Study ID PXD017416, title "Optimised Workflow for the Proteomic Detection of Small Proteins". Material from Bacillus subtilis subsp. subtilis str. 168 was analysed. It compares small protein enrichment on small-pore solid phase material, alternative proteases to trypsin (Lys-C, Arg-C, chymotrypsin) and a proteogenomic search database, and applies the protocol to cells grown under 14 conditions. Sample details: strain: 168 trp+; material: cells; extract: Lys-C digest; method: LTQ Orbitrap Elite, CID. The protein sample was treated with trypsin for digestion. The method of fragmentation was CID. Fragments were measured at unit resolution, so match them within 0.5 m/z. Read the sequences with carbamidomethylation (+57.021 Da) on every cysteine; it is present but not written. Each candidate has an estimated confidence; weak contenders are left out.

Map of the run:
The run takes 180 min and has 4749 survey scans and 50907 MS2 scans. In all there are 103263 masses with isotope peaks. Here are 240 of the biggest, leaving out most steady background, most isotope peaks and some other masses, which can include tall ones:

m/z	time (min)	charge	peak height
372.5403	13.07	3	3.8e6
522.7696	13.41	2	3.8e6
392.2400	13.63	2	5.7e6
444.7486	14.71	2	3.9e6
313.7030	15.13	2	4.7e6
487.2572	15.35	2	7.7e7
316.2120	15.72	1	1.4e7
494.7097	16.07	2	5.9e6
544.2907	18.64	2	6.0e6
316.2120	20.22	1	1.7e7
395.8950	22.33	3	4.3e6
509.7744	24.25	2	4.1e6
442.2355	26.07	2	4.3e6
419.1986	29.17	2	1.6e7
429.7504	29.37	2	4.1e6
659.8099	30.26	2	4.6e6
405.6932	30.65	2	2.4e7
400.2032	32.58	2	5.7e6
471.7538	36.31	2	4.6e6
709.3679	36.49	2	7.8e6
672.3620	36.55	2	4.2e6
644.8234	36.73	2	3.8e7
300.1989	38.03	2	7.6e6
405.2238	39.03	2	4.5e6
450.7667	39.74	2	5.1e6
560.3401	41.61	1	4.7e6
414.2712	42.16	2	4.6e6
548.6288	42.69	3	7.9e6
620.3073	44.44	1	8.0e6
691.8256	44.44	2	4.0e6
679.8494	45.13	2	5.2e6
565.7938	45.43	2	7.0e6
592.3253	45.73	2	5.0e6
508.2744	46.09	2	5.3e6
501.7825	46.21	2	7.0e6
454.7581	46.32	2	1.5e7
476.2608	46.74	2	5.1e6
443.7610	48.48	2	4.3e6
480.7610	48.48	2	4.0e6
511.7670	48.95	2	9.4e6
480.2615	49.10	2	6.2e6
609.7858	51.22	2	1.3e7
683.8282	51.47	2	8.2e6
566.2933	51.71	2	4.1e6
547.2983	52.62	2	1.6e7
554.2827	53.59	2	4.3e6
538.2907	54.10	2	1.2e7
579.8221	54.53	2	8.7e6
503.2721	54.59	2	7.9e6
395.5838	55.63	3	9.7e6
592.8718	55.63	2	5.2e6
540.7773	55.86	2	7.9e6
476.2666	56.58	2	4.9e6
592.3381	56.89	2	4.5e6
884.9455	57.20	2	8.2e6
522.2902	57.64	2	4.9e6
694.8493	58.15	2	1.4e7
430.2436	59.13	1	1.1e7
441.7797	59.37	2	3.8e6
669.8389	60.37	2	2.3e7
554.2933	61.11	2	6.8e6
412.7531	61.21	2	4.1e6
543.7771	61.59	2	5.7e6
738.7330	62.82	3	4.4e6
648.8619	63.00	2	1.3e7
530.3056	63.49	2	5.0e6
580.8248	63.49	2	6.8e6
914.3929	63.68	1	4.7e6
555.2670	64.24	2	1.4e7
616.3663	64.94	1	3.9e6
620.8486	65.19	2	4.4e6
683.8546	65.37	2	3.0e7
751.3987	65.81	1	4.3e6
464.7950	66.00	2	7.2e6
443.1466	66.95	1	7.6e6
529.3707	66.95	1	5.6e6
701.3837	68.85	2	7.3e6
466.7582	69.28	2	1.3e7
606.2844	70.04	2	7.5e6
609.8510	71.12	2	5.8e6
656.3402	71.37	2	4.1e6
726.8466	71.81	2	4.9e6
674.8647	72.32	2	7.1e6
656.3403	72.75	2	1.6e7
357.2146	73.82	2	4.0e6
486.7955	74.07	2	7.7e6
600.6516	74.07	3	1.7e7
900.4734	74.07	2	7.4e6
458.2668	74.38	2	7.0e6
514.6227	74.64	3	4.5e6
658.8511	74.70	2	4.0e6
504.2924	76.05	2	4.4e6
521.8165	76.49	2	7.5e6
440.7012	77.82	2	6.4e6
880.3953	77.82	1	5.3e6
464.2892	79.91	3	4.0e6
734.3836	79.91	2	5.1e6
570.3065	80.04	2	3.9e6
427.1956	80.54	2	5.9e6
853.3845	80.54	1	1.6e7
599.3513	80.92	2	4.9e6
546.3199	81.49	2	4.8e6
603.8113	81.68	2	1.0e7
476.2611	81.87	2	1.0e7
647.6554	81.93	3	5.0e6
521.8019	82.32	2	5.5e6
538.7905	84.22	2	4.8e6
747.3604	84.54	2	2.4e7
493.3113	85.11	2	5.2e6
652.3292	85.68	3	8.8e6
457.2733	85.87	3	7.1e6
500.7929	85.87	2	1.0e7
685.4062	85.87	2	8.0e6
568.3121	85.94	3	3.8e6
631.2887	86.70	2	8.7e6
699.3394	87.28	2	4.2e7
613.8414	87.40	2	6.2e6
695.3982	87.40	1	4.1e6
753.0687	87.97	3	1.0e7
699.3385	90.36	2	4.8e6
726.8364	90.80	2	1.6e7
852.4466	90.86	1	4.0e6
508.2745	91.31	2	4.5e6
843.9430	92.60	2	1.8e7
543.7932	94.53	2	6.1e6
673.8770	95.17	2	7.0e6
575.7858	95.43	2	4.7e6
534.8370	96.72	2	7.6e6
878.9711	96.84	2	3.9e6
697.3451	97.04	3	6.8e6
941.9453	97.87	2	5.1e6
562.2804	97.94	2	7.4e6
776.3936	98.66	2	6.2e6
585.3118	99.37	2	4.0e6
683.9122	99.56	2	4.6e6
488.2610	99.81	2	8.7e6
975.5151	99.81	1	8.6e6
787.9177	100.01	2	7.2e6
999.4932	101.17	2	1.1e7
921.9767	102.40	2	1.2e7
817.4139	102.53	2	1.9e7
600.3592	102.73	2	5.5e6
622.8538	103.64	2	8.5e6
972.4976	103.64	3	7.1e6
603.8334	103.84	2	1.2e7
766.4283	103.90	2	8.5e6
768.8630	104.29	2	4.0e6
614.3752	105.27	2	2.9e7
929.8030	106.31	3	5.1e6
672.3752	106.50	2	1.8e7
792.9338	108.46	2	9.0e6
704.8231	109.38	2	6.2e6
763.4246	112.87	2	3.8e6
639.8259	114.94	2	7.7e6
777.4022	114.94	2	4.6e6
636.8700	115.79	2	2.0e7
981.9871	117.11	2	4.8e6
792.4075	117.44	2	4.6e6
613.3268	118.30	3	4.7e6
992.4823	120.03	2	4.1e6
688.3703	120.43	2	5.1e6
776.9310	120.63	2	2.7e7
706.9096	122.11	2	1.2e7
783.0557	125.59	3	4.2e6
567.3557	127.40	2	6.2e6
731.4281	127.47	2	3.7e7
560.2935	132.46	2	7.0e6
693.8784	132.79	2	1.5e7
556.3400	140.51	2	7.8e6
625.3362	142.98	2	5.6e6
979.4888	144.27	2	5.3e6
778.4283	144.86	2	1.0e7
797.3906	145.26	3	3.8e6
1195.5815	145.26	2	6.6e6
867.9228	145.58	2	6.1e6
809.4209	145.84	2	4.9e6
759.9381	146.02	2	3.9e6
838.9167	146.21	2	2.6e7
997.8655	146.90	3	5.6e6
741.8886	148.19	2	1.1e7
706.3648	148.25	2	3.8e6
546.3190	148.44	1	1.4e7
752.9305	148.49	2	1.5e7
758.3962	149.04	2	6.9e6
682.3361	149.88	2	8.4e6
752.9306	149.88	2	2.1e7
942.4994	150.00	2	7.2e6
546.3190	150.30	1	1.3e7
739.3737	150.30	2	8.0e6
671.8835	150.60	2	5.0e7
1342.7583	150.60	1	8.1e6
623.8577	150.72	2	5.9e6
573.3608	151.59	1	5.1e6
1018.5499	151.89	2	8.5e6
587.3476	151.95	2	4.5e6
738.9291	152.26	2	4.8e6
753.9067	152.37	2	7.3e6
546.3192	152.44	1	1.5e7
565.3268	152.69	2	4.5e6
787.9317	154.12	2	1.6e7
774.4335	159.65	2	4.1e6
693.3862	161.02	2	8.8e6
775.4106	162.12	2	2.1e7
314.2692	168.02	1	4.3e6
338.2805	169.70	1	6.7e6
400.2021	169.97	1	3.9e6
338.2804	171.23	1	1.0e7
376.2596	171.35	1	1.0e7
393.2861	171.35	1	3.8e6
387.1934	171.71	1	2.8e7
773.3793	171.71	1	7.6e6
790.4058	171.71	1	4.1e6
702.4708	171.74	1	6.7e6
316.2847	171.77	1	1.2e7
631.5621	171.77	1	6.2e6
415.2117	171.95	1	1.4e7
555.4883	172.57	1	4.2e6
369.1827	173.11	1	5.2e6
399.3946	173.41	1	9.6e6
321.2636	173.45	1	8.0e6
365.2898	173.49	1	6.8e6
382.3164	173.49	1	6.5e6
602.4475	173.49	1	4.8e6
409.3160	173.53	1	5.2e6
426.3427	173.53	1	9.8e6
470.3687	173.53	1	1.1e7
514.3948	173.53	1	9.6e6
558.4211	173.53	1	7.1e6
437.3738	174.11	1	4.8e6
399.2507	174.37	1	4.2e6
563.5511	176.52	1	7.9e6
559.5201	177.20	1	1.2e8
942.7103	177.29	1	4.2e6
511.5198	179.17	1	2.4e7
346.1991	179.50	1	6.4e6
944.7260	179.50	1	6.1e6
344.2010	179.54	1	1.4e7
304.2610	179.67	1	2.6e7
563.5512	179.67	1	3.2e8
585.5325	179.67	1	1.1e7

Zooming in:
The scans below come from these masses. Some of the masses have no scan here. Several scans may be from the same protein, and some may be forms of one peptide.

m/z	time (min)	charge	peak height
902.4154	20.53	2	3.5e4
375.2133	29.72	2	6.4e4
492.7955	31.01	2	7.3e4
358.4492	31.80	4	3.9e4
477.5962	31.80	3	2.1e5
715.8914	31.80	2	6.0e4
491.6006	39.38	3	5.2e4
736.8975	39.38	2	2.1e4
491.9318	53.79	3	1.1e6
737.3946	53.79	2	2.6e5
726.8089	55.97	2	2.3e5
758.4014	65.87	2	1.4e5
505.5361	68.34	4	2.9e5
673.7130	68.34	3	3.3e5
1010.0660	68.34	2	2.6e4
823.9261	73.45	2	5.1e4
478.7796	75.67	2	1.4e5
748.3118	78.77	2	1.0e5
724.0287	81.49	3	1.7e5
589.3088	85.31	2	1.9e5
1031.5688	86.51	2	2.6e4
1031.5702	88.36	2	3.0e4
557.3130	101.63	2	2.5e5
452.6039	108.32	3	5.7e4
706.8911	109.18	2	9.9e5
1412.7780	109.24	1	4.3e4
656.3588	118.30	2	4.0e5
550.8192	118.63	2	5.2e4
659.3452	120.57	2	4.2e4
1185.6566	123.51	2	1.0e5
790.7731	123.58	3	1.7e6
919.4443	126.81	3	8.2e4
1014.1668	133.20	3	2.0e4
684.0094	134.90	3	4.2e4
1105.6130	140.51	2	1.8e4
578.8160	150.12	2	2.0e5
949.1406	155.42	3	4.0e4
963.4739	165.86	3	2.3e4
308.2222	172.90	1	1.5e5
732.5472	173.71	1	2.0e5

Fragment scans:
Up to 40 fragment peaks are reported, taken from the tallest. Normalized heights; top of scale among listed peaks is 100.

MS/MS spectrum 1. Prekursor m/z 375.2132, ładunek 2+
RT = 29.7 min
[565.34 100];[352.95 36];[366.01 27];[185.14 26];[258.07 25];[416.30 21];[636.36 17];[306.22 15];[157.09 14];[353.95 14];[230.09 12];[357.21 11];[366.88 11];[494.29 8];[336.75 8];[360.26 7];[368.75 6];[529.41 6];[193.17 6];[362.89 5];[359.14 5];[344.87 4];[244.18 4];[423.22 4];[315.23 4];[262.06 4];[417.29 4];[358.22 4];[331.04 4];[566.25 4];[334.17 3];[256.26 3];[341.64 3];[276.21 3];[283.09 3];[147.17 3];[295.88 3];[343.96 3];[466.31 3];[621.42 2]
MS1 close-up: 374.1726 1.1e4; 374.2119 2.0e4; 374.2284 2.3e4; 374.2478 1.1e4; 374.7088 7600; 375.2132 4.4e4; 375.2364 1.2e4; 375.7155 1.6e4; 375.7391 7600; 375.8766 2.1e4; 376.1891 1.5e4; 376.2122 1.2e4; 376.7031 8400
Matched peaks: y1 = 147.17, y2 = 276.21, y3 = 423.22, y4 = 494.29, y5 = 565.34, y6 = 636.36, b2 = 185.14, b3 = 256.26, y2-H2O = 258.07, a2 = 157.09, p-H2O++ = 366.01, y5 M+1 = 566.25
Proposed peptide: LAAAFEK
Posterior probability: 99%

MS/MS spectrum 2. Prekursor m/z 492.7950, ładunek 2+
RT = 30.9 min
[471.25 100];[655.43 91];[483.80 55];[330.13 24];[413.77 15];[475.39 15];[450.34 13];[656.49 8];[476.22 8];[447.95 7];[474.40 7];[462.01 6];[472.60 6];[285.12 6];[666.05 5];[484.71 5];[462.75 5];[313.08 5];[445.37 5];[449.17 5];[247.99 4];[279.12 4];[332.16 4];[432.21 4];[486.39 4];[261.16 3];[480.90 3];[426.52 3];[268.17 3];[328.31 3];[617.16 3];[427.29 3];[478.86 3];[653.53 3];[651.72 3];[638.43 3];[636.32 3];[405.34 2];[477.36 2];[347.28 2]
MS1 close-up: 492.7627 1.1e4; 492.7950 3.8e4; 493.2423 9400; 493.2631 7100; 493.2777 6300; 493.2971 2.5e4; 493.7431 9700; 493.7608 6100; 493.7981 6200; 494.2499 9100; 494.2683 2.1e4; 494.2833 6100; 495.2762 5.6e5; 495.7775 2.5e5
Matched peaks: y2 = 261.16, y3 = 332.16, y4 = 445.37, y6 = 655.43, y7++ = 413.77, b3 = 330.13, b6 = 653.53, b3-NH3 = 313.08, b6-NH3 = 636.32, p-H2O++ = 483.80, y6 M+1 = 656.49
Proposed peptide: TGK[Carbamyl]PILANK
Posterior probability: 70%
Also possible: [Carbamyl]-TGKPILANK (20%)
The fragments leave the site open.

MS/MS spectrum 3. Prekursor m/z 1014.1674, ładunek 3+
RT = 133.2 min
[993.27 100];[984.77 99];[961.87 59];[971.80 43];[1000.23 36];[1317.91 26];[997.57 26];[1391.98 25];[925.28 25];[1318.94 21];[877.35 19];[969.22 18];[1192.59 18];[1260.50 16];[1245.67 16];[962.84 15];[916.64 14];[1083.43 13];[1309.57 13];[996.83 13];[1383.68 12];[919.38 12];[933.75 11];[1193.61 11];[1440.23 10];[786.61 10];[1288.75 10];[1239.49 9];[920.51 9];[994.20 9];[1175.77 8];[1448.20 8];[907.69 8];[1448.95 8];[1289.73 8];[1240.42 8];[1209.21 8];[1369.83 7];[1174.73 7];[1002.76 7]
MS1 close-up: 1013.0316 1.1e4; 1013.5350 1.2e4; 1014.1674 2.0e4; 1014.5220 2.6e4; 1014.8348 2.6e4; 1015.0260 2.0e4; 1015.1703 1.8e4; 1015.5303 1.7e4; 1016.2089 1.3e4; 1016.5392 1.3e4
Matched peaks: -
Proposed peptide: no reliable match

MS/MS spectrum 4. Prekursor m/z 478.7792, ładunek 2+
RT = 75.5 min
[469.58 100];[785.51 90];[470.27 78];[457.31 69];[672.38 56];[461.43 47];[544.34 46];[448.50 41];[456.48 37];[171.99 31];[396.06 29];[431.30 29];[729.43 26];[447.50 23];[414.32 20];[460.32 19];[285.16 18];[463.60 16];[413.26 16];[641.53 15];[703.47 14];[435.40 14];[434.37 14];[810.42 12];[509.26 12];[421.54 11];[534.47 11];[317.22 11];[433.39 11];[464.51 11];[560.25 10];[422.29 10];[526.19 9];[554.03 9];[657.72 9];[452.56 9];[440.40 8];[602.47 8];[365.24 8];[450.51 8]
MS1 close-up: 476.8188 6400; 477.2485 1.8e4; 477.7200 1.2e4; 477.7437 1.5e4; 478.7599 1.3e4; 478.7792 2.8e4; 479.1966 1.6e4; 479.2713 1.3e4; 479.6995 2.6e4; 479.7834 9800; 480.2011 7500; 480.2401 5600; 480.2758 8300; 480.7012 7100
Matched peaks: y3 = 317.22, y4 = 431.30, y5 = 544.34, y6 = 672.38, y7 = 785.51, b1 = 171.99, b2 = 285.16, b3 = 413.26, b7 = 810.42, b4-NH3 = 509.26, p-H2O++ = 469.58
Proposed peptide: [Carbamyl]-QIQLNGLK
Posterior probability: 60%
Also possible: [Carbamyl]-QLQLNGLK (30%)
I/L variants: identical fragment masses.

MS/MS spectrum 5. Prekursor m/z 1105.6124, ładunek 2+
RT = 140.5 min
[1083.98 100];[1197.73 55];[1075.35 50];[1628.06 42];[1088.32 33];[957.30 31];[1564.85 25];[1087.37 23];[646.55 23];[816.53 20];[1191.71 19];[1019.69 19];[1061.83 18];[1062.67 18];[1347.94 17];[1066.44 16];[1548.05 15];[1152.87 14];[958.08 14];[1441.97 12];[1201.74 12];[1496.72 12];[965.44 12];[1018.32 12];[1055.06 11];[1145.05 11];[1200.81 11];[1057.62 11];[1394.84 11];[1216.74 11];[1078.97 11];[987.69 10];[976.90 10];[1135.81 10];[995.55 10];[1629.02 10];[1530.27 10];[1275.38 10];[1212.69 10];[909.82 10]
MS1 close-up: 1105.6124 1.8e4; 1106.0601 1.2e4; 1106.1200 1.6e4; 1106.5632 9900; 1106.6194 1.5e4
Matched peaks: y6 = 646.55, y8 = 816.53, y9 = 987.69, y11 = 1197.73, y16 = 1628.06, b14 = 1394.84, b16 = 1564.85, b11-H2O = 995.55, y16 M+1 = 1629.02
Proposed peptide: DAVAIIGANSTPLK[Carbamyl]GLPASLMK
Posterior probability: 40%
Also possible: anything else (60%)

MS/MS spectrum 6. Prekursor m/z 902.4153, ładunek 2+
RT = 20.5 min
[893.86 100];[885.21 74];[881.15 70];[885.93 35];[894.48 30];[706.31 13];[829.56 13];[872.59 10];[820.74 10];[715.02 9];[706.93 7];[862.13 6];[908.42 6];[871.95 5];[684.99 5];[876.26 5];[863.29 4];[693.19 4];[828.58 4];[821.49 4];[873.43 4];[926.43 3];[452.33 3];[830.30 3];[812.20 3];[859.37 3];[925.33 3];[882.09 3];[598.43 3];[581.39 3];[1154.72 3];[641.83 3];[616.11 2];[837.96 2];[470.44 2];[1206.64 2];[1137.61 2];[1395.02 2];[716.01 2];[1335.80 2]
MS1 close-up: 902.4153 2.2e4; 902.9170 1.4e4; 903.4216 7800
Matched peaks: b4 = 598.43, b12++ = 715.02, y6-NH3 = 616.11, b3-NH3 = 452.33, b4-NH3 = 581.39, b7-NH3 = 925.33, b9-NH3 = 1154.72, b12-NH3++ or b12-H2O++ = 706.31, p-H2O++ = 893.86
Proposed peptide: [Carbamyl]-RLREQSETQGAENNE
Posterior probability: 35%
Also possible: anything else (65%)

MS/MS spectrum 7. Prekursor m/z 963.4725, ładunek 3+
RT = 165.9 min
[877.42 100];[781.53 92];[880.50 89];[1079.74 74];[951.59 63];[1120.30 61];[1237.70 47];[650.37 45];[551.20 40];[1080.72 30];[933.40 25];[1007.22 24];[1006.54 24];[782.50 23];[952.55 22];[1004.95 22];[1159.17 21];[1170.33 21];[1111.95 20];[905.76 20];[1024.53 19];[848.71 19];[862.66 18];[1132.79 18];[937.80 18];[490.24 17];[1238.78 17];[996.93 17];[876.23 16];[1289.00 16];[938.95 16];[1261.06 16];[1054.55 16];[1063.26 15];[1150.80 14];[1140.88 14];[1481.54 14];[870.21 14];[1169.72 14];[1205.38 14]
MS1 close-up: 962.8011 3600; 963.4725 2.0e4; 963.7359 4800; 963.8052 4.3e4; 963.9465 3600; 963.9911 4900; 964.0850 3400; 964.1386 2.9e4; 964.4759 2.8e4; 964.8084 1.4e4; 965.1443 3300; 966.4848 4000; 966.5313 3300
Matched peaks: y4 = 490.24, y6 = 781.53, y7 = 880.50, y8 = 951.59, y10 = 1079.74, y11 = 1150.80, y16++ = 876.23, y19++ = 1063.26, y20++ = 1120.30, y21++ = 1169.72, y22++ = 1205.38, b4 = 551.20, b5 = 650.37, b7 = 877.42, b8 = 1024.53, b10 = 1237.70, b14++ = 870.21, b15++ = 905.76, b18++ = 1004.95, b19++ = 1054.55, y18++ or b8-H2O = 1006.54, y6 M+1 = 782.50, y8 M+1 = 952.55, y10 M+1 = 1080.72, b10 M+1 = 1238.78
Proposed peptide: [Carbamyl]-FCEAVNLFNVMLQEAGAAVYQETLK
Posterior probability: 90%

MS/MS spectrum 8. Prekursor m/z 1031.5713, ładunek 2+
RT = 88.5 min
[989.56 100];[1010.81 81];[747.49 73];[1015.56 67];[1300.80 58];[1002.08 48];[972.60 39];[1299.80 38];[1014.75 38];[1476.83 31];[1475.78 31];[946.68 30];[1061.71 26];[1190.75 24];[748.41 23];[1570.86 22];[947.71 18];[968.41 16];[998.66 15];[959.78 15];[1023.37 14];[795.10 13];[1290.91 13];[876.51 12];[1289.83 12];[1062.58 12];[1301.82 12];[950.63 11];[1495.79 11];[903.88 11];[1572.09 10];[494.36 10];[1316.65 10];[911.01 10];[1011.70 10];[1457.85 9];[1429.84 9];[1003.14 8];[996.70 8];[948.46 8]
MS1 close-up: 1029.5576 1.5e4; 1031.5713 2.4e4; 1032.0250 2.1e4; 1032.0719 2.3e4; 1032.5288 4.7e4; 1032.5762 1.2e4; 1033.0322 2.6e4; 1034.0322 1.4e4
Matched peaks: y10 = 989.56, y13 = 1299.80, b12-H2O = 1300.80, y18++ or b8 = 959.78, b12-H2O M+1 = 1301.82
Proposed peptide: [Carbamyl]-TLETFKPVNSGTLASLGRK
Posterior probability: 30%
Also possible: anything else (70%)

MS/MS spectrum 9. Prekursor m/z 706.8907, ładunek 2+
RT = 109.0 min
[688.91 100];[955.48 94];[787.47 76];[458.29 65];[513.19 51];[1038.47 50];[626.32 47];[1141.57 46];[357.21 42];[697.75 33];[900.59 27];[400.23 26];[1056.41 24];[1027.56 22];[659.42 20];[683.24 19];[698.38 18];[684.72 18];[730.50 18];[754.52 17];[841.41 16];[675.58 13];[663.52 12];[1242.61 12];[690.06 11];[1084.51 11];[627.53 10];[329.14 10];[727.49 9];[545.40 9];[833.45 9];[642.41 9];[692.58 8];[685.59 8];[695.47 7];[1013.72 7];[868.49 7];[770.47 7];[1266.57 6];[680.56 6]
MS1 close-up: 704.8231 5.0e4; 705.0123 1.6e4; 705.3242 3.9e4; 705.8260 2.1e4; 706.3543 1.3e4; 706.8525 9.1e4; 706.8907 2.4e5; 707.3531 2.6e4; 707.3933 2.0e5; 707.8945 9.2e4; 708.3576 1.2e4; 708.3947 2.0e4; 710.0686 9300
Matched peaks: y3 = 357.21, y4 = 458.29, y5 = 545.40, y6 = 659.42, y7 = 730.50, y8 = 787.47, y9 = 900.59, y10 = 1013.72, y11 = 1084.51, b3 = 329.14, b4 = 400.23, b5 = 513.19, b6 = 626.32, b7 = 683.24, b8 = 754.52, b9 = 868.49, b10 = 955.48, b11 = 1056.41, b13 = 1266.57, y6-NH3 = 642.41, y8-NH3 = 770.47, b11-H2O = 1038.47, p-H2O++ = 697.75
Proposed peptide: [Carbamyl]-DAVAIIGANSTPLK
Posterior probability: 90%

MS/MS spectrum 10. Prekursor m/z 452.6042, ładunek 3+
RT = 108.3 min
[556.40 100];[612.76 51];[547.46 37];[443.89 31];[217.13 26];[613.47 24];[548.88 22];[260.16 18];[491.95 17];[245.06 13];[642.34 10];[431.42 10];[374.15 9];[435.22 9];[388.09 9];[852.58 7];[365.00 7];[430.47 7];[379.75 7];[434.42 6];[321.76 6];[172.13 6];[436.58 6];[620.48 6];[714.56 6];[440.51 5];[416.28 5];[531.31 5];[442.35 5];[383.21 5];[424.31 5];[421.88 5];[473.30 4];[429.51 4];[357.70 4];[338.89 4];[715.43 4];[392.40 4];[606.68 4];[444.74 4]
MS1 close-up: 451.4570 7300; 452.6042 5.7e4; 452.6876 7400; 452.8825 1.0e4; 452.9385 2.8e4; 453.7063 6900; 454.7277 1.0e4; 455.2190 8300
Matched peaks: y2 = 260.16, y6 = 642.34, y6++ = 321.76, y8++ = 442.35, y9++ = 491.95, y10++ = 556.40, y11++ = 612.76, b2 = 245.06, b3 = 374.15, b4 = 473.30, b6++ = 357.70, b8++ = 435.22, b10++ = 548.88, y10-H2O++ = 547.46, a2 = 217.13
Proposed peptide: MLEVKLPGLDLK
Posterior probability: 99%

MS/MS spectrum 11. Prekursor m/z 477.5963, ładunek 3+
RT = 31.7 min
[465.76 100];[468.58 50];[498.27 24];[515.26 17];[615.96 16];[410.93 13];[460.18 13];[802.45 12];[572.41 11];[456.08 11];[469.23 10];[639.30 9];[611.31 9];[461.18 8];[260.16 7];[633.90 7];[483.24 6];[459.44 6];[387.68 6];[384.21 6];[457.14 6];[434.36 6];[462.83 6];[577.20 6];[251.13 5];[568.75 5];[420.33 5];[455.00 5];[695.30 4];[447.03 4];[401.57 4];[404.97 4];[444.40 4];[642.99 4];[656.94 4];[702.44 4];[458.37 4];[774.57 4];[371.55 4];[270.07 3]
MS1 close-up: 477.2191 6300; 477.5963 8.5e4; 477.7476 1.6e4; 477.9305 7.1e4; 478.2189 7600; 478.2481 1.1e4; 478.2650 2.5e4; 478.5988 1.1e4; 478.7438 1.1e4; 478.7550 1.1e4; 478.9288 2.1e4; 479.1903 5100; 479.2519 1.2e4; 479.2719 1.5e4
Matched peaks: y4 = 498.27, y5 = 611.31, y6 = 774.57, y6++ = 387.68, y7++ = 465.76, y8++ = 515.26, y9++ = 572.41, y10++ = 615.96, b3-H2O = 270.07, b4-H2O = 384.21, b5-H2O = 483.24, b6-H2O = 639.30, b7-H2O = 802.45, b7++ or y10+++ = 410.93
Proposed peptide: EASNVRYLTHIK
Posterior probability: 99%

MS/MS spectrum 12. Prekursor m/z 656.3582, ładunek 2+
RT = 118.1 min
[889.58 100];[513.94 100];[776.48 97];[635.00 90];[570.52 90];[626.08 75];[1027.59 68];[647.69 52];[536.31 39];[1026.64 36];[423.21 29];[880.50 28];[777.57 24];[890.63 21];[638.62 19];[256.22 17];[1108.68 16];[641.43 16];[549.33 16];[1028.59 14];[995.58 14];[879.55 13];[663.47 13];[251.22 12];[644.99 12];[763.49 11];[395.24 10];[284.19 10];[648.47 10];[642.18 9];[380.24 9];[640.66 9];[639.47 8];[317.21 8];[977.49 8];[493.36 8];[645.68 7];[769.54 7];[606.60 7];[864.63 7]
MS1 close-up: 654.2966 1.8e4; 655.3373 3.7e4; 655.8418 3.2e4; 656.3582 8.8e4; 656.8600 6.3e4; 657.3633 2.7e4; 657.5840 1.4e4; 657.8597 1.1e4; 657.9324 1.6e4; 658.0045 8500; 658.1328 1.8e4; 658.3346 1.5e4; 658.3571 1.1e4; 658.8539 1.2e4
Matched peaks: y3 = 317.21, y5 = 549.33, y6 = 663.47, y7 = 776.48, y8 = 889.58, y9 = 1026.64, y9++ = 513.94, y10++ = 570.52, b3 = 423.21, b4 = 536.31, b6 = 763.49, b7 = 864.63, b8 = 995.58, b9 = 1108.68, b8-H2O = 977.49, a3 = 395.24, p-H2O++ = 647.69, y7 M+1 = 777.57, y8 M+1 = 890.63
Proposed peptide: [Carbamyl]-ELHLLNTMLGK
Posterior probability: 90%

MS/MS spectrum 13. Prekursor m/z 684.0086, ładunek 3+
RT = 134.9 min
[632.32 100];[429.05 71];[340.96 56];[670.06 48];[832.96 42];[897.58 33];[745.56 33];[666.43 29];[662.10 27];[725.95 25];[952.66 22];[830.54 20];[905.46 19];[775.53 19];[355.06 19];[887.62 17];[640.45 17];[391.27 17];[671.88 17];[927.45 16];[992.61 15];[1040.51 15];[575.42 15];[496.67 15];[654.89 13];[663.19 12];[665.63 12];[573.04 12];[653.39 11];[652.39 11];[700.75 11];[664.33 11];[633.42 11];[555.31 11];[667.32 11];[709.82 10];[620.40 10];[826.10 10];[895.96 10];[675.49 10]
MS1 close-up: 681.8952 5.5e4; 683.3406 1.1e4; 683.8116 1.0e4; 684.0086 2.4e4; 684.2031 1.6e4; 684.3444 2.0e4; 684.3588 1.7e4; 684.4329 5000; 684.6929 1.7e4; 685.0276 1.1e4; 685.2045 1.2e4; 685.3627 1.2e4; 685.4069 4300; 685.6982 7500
Matched peaks: y3 = 391.27, y5 = 575.42, y6 = 632.32, y7 = 745.56, y8 = 905.46, y9 = 992.61, y9++ = 496.67, b10++ = 653.39, b11++ = 709.82, b15++ = 895.96, b16++ = 952.66, b7-H2O = 927.45, b8-H2O = 1040.51, b14++ or b6 = 830.54, y6 M+1 = 633.42
Proposed peptide: EFSRFYDLSCLGAIMIK
Posterior probability: 99%

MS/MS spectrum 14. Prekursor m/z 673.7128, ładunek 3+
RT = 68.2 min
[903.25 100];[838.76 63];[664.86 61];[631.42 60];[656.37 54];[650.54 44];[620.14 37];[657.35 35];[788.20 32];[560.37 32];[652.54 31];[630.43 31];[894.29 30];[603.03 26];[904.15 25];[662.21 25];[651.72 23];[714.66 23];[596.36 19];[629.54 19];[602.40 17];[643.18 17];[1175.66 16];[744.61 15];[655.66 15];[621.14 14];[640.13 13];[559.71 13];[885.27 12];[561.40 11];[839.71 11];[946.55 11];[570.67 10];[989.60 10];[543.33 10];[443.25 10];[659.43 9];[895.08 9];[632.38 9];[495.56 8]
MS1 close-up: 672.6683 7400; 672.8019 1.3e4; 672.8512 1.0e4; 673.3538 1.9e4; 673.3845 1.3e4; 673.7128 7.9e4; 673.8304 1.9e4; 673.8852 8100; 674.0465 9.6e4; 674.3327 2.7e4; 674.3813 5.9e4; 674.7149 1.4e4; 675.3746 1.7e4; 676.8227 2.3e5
Matched peaks: y5 = 560.37, y6 = 631.42, y7 = 744.61, y10 = 989.60, y10++ = 495.56, y13++ = 650.54, y14++ = 714.66, y15++ = 788.20, y16++ = 838.76, y17++ = 903.25, y18+++ = 640.13, b12-H2O++ = 629.54, y5-NH3 or y11-H2O++ = 543.33, b10++ or y16+++ = 559.71, y5 M+1 = 561.40, y6 M+1 = 632.38
Proposed peptide: TLETFKPVNSGTLASLGRK
Posterior probability: 99%

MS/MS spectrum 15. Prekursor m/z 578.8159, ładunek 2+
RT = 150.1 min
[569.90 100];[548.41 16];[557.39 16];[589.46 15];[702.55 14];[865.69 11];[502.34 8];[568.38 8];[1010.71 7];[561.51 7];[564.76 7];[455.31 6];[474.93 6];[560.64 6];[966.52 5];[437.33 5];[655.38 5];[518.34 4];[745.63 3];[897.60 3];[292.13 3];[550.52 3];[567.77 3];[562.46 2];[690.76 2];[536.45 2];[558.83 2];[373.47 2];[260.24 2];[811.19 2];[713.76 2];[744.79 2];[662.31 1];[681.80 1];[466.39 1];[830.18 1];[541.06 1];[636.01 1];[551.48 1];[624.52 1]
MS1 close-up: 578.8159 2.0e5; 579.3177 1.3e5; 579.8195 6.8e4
Matched peaks: y3 = 373.47, y4 = 502.34, y5 = 589.46, y6 = 702.55, y7 = 865.69, y8 = 966.52, b2 = 292.13, b3 = 455.31, b4 = 568.38, b5 = 655.38, b7 = 897.60, b8 = 1010.71, b3-H2O = 437.33, b4-H2O = 550.52, p-H2O++ = 569.90, b4-H2O M+1 = 551.48
Proposed peptide: [Carbamyl]-FTYLSEILK
Posterior probability: 85%
Also possible: anything else (15%)

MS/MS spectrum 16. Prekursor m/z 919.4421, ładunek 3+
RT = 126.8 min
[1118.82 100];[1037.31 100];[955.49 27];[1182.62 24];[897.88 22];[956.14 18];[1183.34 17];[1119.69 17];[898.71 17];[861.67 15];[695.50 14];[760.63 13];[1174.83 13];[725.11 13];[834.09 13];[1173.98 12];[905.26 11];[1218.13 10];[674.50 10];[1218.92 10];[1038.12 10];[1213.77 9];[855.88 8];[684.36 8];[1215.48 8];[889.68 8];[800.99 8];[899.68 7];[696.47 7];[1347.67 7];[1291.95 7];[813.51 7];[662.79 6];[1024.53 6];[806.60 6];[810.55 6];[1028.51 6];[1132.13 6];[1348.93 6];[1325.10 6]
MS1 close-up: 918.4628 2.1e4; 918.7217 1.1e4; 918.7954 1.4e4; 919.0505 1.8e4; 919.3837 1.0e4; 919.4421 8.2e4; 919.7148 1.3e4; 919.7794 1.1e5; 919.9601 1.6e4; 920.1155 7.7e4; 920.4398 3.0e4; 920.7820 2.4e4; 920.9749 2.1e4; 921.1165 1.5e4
Matched peaks: y6 = 695.50, y9 = 1024.53, y12 = 1347.67, y12++ = 674.50, y13++ = 725.11, y14++ = 760.63, y15++ = 834.09, y16++ = 897.88, y17++ = 955.49, y18++ = 1037.31, y19++ = 1118.82, y20++ = 1182.62, y21++ = 1218.13, y22++ = 1291.95, y22+++ = 861.67, b6 = 684.36
Proposed peptide: SSFAQYYDQFATPLLITDPAHNEK
Posterior probability: 99%

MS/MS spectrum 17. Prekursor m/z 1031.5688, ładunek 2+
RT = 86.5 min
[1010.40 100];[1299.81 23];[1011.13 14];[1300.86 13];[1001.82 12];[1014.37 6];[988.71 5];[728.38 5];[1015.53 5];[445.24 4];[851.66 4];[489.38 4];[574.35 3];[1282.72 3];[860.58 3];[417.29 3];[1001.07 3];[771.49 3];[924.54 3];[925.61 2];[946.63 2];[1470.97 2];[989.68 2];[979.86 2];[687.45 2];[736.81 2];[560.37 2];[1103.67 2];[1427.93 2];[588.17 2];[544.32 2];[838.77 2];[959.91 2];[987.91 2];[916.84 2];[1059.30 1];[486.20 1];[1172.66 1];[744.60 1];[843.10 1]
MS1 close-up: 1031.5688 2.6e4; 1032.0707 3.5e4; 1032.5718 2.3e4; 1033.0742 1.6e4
Matched peaks: y7 = 744.60, y13 = 1299.81, b7 = 860.58, y13-NH3 = 1282.72, y13 M+1 = 1300.86
Proposed peptide: [Carbamyl]-TLETFKPVNSGTLASLGRK
Posterior probability: 45%
Also possible: TLETFK[Carbamyl]PVNSGTLASLGRK (40%); anything else (15%)
The fragments leave the site open.

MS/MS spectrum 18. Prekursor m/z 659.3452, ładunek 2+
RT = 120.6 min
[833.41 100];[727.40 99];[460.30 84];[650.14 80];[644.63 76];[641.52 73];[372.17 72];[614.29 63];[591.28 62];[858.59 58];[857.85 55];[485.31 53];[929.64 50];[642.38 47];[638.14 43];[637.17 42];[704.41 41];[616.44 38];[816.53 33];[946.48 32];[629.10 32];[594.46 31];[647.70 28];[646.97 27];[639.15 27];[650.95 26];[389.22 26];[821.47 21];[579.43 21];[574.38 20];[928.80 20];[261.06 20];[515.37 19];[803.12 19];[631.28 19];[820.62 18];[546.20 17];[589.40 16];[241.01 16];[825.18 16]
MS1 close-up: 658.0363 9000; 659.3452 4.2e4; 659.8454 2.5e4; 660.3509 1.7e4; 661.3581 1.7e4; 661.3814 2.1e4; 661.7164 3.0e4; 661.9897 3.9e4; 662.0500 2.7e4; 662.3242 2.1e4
Matched peaks: y2 = 261.06, y3 = 389.22, y4 = 460.30, y5 = 591.28, y6 = 704.41, y7 = 833.41, y8 = 946.48, y10++ = 594.46, b3 = 372.17, b4 = 485.31, b5 = 614.29, b6 = 727.40, b2-H2O = 241.01, p-H2O++ = 650.14
Proposed peptide: [Carbamyl]-SQLIELMAQNK
Posterior probability: 90%

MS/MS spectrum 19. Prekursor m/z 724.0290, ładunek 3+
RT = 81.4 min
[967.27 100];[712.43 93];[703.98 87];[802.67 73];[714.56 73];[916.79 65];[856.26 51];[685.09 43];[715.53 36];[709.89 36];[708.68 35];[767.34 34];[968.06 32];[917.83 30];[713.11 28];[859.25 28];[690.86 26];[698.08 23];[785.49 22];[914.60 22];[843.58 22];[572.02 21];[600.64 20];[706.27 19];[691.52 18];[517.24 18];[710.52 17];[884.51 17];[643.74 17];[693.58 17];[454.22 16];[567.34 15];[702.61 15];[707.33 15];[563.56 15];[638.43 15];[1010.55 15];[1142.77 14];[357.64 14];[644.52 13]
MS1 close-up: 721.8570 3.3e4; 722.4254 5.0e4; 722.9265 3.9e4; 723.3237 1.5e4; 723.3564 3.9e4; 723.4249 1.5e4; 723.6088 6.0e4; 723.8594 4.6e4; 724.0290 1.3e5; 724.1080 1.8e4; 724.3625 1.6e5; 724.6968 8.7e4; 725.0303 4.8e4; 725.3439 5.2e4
Matched peaks: y6 = 714.56, y7 = 843.58, y8 = 914.60, y10 = 1142.77, y10++ = 572.02, y11++ = 600.64, y12++ = 643.74, y13++ = 693.58, y14++ = 767.34, y15++ = 802.67, y16++ = 859.25, y17++ = 916.79, y18++ = 967.27, y19+++ = 690.86, b4 = 454.22, b5 = 567.34, b6 = 638.43, b7 = 785.49, b8 = 884.51, b11++ = 563.56, b10-H2O = 1010.55, y6 M+1 = 715.53
Proposed peptide: [Carbamyl]-GHTDIAFVSGPMAEPINRSK
Posterior probability: 85%
Also possible: anything else (15%)

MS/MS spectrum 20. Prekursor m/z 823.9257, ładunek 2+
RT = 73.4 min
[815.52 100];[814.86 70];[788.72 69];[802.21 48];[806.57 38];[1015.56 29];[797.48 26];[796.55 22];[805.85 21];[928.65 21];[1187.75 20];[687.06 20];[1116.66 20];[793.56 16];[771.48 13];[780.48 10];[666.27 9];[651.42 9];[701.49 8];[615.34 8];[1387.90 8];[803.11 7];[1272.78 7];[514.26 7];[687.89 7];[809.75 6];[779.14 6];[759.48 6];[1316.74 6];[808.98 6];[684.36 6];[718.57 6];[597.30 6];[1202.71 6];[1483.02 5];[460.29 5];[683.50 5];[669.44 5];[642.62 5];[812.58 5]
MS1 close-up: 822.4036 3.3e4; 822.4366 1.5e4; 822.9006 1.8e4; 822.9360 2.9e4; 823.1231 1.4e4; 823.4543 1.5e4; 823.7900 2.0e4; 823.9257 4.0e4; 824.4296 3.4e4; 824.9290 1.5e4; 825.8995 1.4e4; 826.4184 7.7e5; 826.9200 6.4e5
Matched peaks: y7 = 718.57, y8 = 815.52, y9 = 928.65, y10 = 1015.56, y11 = 1116.66, y12 = 1187.75, y13 = 1316.74, y14 = 1387.90, b4 = 460.29, y8-H2O = 797.48, b5-NH3 = 514.26, b6-NH3 = 615.34, y7-NH3 or b7-H2O = 701.49, p-H2O++ = 814.86
Proposed peptide: QMAEATSLPSGLTNVK
Posterior probability: 99%

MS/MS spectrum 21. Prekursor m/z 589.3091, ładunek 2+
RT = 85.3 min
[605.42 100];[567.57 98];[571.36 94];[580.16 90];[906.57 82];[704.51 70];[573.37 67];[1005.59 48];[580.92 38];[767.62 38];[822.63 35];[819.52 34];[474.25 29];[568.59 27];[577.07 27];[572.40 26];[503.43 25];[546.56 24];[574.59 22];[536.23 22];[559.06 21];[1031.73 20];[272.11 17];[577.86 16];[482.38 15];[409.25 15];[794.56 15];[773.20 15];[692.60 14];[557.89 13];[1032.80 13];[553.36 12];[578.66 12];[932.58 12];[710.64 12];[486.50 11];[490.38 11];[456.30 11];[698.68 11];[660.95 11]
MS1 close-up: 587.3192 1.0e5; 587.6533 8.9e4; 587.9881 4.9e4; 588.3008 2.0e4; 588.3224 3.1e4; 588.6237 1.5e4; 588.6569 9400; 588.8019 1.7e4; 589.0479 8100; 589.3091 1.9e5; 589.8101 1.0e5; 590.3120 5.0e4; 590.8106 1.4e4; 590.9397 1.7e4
Matched peaks: y3 = 409.25, y5 = 605.42, y6 = 704.51, y7 = 819.52, y8 = 906.57, y9 = 1005.59, y9++ = 503.43, b2 = 272.11, b4 = 474.25, b5 = 573.37, b8 = 932.58, y4-H2O = 490.38, b4-H2O = 456.30, p-H2O++ = 580.16
Proposed peptide: [Carbamyl]-EVSDVPVYVK
Posterior probability: 85%
Also possible: anything else (15%)

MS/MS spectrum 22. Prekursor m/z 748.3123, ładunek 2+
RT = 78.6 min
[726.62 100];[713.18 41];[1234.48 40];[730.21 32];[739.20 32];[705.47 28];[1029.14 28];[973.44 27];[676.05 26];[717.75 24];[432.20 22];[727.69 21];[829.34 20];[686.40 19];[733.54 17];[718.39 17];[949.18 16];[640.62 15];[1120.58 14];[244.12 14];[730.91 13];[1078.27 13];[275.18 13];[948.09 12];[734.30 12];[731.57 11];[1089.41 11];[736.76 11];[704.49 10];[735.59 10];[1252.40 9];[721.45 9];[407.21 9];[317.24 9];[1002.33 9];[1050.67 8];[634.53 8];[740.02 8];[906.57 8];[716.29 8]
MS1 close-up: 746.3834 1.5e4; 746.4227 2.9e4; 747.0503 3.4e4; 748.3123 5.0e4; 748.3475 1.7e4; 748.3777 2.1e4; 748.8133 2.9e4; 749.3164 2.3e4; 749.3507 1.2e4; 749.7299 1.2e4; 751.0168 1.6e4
Matched peaks: y2 = 244.12, y3 = 407.21, y7 = 829.34, y9 = 973.44, y10 = 1120.58, b9 = 1002.33, b10 = 1089.41, b11 = 1252.40, b11-H2O = 1234.48, p-H2O++ = 739.20
Proposed peptide: [Carbamyl]-TACFGSGDYSYPK
Posterior probability: 85%
Also possible: anything else (15%)

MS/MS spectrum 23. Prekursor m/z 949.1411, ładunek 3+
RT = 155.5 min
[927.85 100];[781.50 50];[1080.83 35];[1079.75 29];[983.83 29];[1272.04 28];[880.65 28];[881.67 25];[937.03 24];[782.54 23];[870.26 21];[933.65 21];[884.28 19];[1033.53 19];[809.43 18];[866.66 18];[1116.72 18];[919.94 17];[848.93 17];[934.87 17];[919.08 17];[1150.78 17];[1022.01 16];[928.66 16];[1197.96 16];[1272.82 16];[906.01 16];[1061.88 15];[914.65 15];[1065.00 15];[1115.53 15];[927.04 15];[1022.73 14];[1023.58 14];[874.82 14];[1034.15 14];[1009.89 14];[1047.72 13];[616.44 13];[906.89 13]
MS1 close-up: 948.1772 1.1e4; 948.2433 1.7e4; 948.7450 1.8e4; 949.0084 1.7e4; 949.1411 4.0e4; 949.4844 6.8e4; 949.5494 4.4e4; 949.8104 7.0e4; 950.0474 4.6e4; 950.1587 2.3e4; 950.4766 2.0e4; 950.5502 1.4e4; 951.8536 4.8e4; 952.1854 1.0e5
Compared with scan 7, this peptide measures about 42.99 Da lighter. Recurring here: that scan's y6, y7, y10 and y11. Shifted by that mass, divided by the ion's charge: that scan's b15++ to 884.28, b18++ to 983.83.
Matched peaks: y6 = 781.50, y7 = 880.65, y9 = 1022.73, y10 = 1079.75, y11 = 1150.78, b15++ = 884.28, b18++ = 983.83, y6 M+1 = 782.54
Proposed peptide: FCEAVNLFNVMLQEAGAAVYQETLK
Posterior probability: 60%
Also possible: anything else (40%)

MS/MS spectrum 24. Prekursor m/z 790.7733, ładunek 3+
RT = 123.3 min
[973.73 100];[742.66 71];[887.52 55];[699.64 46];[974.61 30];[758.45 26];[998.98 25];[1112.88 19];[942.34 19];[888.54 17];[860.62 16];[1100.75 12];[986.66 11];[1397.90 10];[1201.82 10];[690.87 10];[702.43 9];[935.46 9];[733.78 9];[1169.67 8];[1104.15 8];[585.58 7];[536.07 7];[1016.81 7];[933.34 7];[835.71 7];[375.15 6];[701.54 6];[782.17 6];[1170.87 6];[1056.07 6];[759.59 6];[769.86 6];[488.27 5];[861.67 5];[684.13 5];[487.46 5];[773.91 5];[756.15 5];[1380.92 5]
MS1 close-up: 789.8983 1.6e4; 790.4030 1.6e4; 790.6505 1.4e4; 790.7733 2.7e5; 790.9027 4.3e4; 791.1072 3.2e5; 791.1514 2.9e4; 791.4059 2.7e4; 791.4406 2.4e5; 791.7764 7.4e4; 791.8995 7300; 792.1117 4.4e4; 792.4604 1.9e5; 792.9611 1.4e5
Matched peaks: y3 = 375.15, y4 = 488.27, y6 = 701.54, y7 = 758.45, y8 = 887.52, y9 = 986.66, y10 = 1100.75, y11 = 1201.82, y13 = 1397.90, y13++ = 699.64, y14++ = 756.15, b6 = 702.43, b8 = 860.62, b9 = 973.73, b9++ = 487.46, b10++ = 536.07, b11 = 1169.67, b11++ = 585.58, b14++ = 742.66, b18++ = 942.34, b19++ = 998.98, b20++ = 1056.07, b21++ = 1112.88, y13-NH3 = 1380.92, b13-H2O++ = 684.13, b14-H2O++ = 733.78, b18-H2O++ = 933.34, y13-H2O++ or y13-NH3++ = 690.87, y7 M+1 = 759.59, b8 M+1 = 861.67, y8 M+1 = 888.54, b9 M+1 = 974.61, b11 M+1 = 1170.87
Proposed peptide: RGVEFLTGLPVTNVEGNVIDLK
Posterior probability: 99%

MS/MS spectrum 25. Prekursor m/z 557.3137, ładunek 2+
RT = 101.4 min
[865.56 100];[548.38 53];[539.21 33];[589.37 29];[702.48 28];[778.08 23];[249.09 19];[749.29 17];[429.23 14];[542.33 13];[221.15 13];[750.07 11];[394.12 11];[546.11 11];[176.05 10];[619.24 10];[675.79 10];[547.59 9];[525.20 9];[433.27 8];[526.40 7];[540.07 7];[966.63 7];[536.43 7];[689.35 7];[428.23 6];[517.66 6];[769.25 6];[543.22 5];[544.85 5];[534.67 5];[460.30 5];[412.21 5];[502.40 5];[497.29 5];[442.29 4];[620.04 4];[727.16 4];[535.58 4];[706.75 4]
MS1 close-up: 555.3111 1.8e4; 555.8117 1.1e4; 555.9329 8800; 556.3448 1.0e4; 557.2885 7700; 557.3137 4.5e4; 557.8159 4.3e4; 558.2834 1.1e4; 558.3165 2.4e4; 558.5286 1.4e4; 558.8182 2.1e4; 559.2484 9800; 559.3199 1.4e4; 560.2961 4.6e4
Compared with scan 15, this peptide measures about 43.00 Da lighter. Recurring here: that scan's y4, y5, y6, y7 and y8. Moved by the same mass: that scan's b2 to 249.09, b3 to 412.21, b4 to 525.20.
Matched peaks: y4 = 502.40, y5 = 589.37, y6 = 702.48, y7 = 865.56, y7++ = 433.27, y8 = 966.63, b2 = 249.09, b3 = 412.21, b4 = 525.20, b3-H2O = 394.12, a2 = 221.15, a4 = 497.29, p-H2O++ = 548.38
Proposed peptide: FTYLSEILK
Posterior probability: 99%

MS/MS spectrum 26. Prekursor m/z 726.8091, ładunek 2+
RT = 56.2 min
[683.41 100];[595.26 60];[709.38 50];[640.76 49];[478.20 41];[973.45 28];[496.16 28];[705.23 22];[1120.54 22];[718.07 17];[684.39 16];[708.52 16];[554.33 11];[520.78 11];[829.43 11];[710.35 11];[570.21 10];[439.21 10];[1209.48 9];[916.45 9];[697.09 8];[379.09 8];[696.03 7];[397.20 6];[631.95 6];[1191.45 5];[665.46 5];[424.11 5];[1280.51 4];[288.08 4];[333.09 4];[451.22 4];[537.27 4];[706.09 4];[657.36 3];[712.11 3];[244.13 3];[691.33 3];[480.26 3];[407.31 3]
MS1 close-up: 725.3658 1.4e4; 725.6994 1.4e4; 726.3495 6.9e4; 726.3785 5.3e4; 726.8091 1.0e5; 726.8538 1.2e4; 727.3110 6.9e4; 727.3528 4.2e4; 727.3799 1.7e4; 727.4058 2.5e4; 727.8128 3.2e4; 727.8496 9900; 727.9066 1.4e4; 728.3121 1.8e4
Compared with scan 22, this peptide measures about 43.01 Da lighter. Shared peaks include that scan's y2, y3, y7, y9 and y10. Moved by the same mass: scan 22's b11 to 1209.48.
Matched peaks: y2 = 244.13, y3 = 407.31, y5 = 657.36, y7 = 829.43, y8 = 916.45, y9 = 973.45, y10 = 1120.54, y11 = 1280.51, y11++ = 640.76, b3 = 333.09, b4 = 480.26, b5 = 537.27, b11 = 1209.48, y9-H2O++ = 478.20, y11-H2O++ = 631.95, b11-H2O = 1191.45, p-H2O++ = 718.07
Proposed peptide: TACFGSGDYSYPK
Posterior probability: 99%

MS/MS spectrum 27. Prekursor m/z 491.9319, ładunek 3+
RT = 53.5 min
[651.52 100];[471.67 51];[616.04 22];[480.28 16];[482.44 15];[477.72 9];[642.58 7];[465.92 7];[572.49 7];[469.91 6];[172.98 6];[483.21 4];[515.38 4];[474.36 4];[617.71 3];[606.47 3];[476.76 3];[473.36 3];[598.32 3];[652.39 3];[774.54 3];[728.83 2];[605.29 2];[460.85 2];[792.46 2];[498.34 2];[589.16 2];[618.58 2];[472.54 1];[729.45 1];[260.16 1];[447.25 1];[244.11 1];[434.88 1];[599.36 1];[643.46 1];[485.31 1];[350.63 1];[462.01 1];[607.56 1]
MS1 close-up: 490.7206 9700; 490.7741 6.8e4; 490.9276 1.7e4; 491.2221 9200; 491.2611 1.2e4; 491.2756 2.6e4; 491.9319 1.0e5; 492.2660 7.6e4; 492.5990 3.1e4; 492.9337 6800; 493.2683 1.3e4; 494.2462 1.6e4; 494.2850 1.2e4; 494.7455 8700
Relative to scan 11, the neutral mass is about 43.01 Da heavier. Shared peaks include scan 11's y6, y7++, y8++, y9++ and y10++.
Matched peaks: y6 = 774.54, y7++ = 465.92, y8++ = 515.38, y9++ = 572.49, y10++ = 616.04, y11++ = 651.52, b1 = 172.98
Proposed peptide: [Carbamyl]-EASNVRYLTHIK
Posterior probability: 85%
Also possible: anything else (15%)

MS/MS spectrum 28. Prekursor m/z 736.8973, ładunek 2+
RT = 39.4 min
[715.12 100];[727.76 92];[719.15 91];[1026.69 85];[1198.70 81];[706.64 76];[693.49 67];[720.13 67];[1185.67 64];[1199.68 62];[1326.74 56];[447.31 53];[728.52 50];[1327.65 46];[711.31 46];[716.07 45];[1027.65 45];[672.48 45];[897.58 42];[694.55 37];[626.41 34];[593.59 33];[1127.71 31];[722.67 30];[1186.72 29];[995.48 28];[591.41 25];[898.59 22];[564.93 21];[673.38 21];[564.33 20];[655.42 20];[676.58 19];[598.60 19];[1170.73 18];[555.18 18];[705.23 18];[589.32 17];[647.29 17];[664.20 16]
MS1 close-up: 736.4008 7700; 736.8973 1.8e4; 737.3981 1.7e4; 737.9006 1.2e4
Matched peaks: y4 = 447.31, y6 = 647.29, y11 = 1185.67, y11++ = 593.59, b5 = 626.41, b8 = 897.58, b9 = 1026.69, b10 = 1127.71, b10++ = 564.33, b11 = 1198.70, b12 = 1326.74, b12++ = 664.20, a11 = 1170.73, p-H2O++ = 727.76, b8 M+1 = 898.59, b9 M+1 = 1027.65, y11 M+1 = 1186.72, b11 M+1 = 1199.68, b12 M+1 = 1327.65
Proposed peptide: MRPLQISAETAQK
Posterior probability: 99%

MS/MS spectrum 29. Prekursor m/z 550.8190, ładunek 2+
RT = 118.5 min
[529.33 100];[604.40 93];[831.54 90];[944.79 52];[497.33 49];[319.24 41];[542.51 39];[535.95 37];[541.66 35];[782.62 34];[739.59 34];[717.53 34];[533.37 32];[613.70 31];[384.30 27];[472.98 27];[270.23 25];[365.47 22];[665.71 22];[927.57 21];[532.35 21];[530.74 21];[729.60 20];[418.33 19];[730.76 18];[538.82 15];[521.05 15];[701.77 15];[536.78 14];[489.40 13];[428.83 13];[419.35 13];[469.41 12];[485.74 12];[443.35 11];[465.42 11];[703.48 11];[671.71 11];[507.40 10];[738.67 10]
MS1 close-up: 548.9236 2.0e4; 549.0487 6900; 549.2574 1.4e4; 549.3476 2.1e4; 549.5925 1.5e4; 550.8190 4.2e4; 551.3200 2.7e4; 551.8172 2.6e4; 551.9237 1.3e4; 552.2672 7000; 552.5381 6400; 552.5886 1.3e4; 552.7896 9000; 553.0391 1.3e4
Matched peaks: y3 = 319.24, y4 = 418.33, y5 = 489.40, y6 = 604.40, y7 = 717.53, y8 = 831.54, y9 = 944.79, y9++ = 472.98, b2 = 270.23, b3 = 384.30, b4 = 497.33, b7 = 782.62, y9-NH3 = 927.57, a4 = 469.41, p-H2O++ = 541.66
Proposed peptide: [Carbamyl]-LINIDAVTAK
Posterior probability: 85%
Also possible: anything else (15%)

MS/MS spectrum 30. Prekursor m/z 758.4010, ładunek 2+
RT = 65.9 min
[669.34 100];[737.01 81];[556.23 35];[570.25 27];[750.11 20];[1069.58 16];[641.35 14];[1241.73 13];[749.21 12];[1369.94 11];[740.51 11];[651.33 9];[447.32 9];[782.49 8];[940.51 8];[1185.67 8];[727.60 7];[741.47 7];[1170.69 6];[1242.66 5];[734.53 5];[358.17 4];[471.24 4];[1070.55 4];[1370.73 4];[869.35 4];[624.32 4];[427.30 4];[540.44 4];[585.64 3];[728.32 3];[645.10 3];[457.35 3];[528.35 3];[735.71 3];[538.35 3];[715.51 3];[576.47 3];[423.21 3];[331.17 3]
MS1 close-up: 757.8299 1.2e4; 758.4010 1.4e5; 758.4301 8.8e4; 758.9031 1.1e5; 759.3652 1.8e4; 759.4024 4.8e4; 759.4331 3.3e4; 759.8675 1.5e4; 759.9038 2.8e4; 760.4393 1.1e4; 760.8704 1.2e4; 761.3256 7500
Against scan 28, this peptide measures about 43.01 Da heavier. The peaks in common include that scan's y4 and y11. Moved by the same mass: scan 28's b5 to 669.34, b8 to 940.51, b9 to 1069.58, b10 to 1170.69, b11 to 1241.73.
Matched peaks: y4 = 447.32, y5 = 576.47, y7 = 734.53, y11 = 1185.67, b2 = 331.17, b5 = 669.34, b6 = 782.49, b8 = 940.51, b9 = 1069.58, b10 = 1170.69, b11 = 1241.73, b12 = 1369.94, b5-H2O = 651.33, a5 = 641.35, p-H2O++ = 749.21, y7 M+1 = 735.71, b11 M+1 = 1242.66
Proposed peptide: [Carbamyl]-MRPLQISAETAQK
Posterior probability: 85%
Also possible: anything else (15%)

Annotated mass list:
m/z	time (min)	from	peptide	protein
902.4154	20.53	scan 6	[Carbamyl]-RLREQSETQGAENNE (only a guess)	melE, if the peptide is right
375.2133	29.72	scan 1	LAAAFEK	melE
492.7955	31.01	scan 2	TGK[Carbamyl]PILANK (site uncertain)	pyrD
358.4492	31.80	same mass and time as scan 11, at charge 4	EASNVRYLTHIK	yjlD
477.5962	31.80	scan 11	EASNVRYLTHIK	yjlD
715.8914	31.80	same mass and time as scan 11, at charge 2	EASNVRYLTHIK	yjlD
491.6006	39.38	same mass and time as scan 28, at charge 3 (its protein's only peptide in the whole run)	MRPLQISAETAQK	yycC (rests on one peptide)
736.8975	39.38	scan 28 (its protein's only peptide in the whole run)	MRPLQISAETAQK	yycC (rests on one peptide)
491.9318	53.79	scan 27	[Carbamyl]-EASNVRYLTHIK	yjlD
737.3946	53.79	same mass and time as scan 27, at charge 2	[Carbamyl]-EASNVRYLTHIK	yjlD
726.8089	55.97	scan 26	TACFGSGDYSYPK	ykuN
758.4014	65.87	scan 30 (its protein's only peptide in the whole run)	[Carbamyl]-MRPLQISAETAQK	yycC (rests on one peptide)
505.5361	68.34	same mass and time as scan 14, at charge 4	TLETFKPVNSGTLASLGRK	yjlD
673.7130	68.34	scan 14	TLETFKPVNSGTLASLGRK	yjlD
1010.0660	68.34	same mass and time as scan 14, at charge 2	TLETFKPVNSGTLASLGRK	yjlD
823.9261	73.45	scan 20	QMAEATSLPSGLTNVK	melE
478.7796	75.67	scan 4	[Carbamyl]-QIQLNGLK (I or L uncertain)	ykuN
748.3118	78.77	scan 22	[Carbamyl]-TACFGSGDYSYPK	ykuN
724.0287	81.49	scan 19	[Carbamyl]-GHTDIAFVSGPMAEPINRSK	ccpA
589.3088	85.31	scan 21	[Carbamyl]-EVSDVPVYVK	pyrD
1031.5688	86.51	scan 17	[Carbamyl]-TLETFKPVNSGTLASLGRK (site uncertain)	yjlD
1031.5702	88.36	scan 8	[Carbamyl]-TLETFKPVNSGTLASLGRK (only a guess)	yjlD, if the peptide is right
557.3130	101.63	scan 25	FTYLSEILK	melE
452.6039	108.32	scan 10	MLEVKLPGLDLK	pyrD
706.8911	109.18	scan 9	[Carbamyl]-DAVAIIGANSTPLK	yjlD
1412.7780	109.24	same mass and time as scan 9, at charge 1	[Carbamyl]-DAVAIIGANSTPLK	yjlD
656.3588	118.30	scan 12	[Carbamyl]-ELHLLNTMLGK	ccpA
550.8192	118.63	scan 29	[Carbamyl]-LINIDAVTAK	melE
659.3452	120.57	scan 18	[Carbamyl]-SQLIELMAQNK	melE
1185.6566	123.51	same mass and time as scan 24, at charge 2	RGVEFLTGLPVTNVEGNVIDLK	yjlD
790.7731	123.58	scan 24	RGVEFLTGLPVTNVEGNVIDLK	yjlD
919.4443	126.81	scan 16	SSFAQYYDQFATPLLITDPAHNEK	melE
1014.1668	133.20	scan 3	not assigned	-
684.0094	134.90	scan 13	EFSRFYDLSCLGAIMIK	pyrD
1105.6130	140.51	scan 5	DAVAIIGANSTPLK[Carbamyl]GLPASLMK (only a guess)	yjlD, if the peptide is right
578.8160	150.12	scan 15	[Carbamyl]-FTYLSEILK	melE
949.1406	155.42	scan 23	FCEAVNLFNVMLQEAGAAVYQETLK (uncertain)	ykuN, if the peptide is right
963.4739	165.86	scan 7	[Carbamyl]-FCEAVNLFNVMLQEAGAAVYQETLK	ykuN
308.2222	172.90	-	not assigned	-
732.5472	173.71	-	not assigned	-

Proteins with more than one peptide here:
- Scans 1, 15, 16, 18, 20, 25 and 29: 6 peptides of Melibiose/raffinose/stachyose-binding protein MelE (melE, O34335). These scans cover residues 51-57, 190-213, 226-234, 241-250, 252-262 and 336-351 of its 426 residues. Scan 6 may belong here too.
- Scans 2, 10, 13 and 21: 4 peptides of Dihydroorotate dehydrogenase B (NAD(+)), catalytic subunit (pyrD, P25996). These scans cover residues 1-12, 27-43, 154-163 and 201-209 of its 311 residues.
- Scans 4, 7, 22 and 26: 3 peptides of Probable flavodoxin 1 (ykuN, O34737). These scans cover residues 77-122 of its 158 residues. Scan 23 may belong here too.
- Scans 9, 11, 14, 17, 24 and 27: 4 peptides of NADH dehydrogenase-like protein YjlD (yjlD, P80861). These scans cover residues 221-242, 333-365 and 374-385 of its 392 residues. Scans 5 and 8 may belong here too.
- Scans 12 and 19: 2 peptides of Catabolite control protein A (ccpA, P25144). These scans cover residues 106-116 and 177-196 of its 334 residues.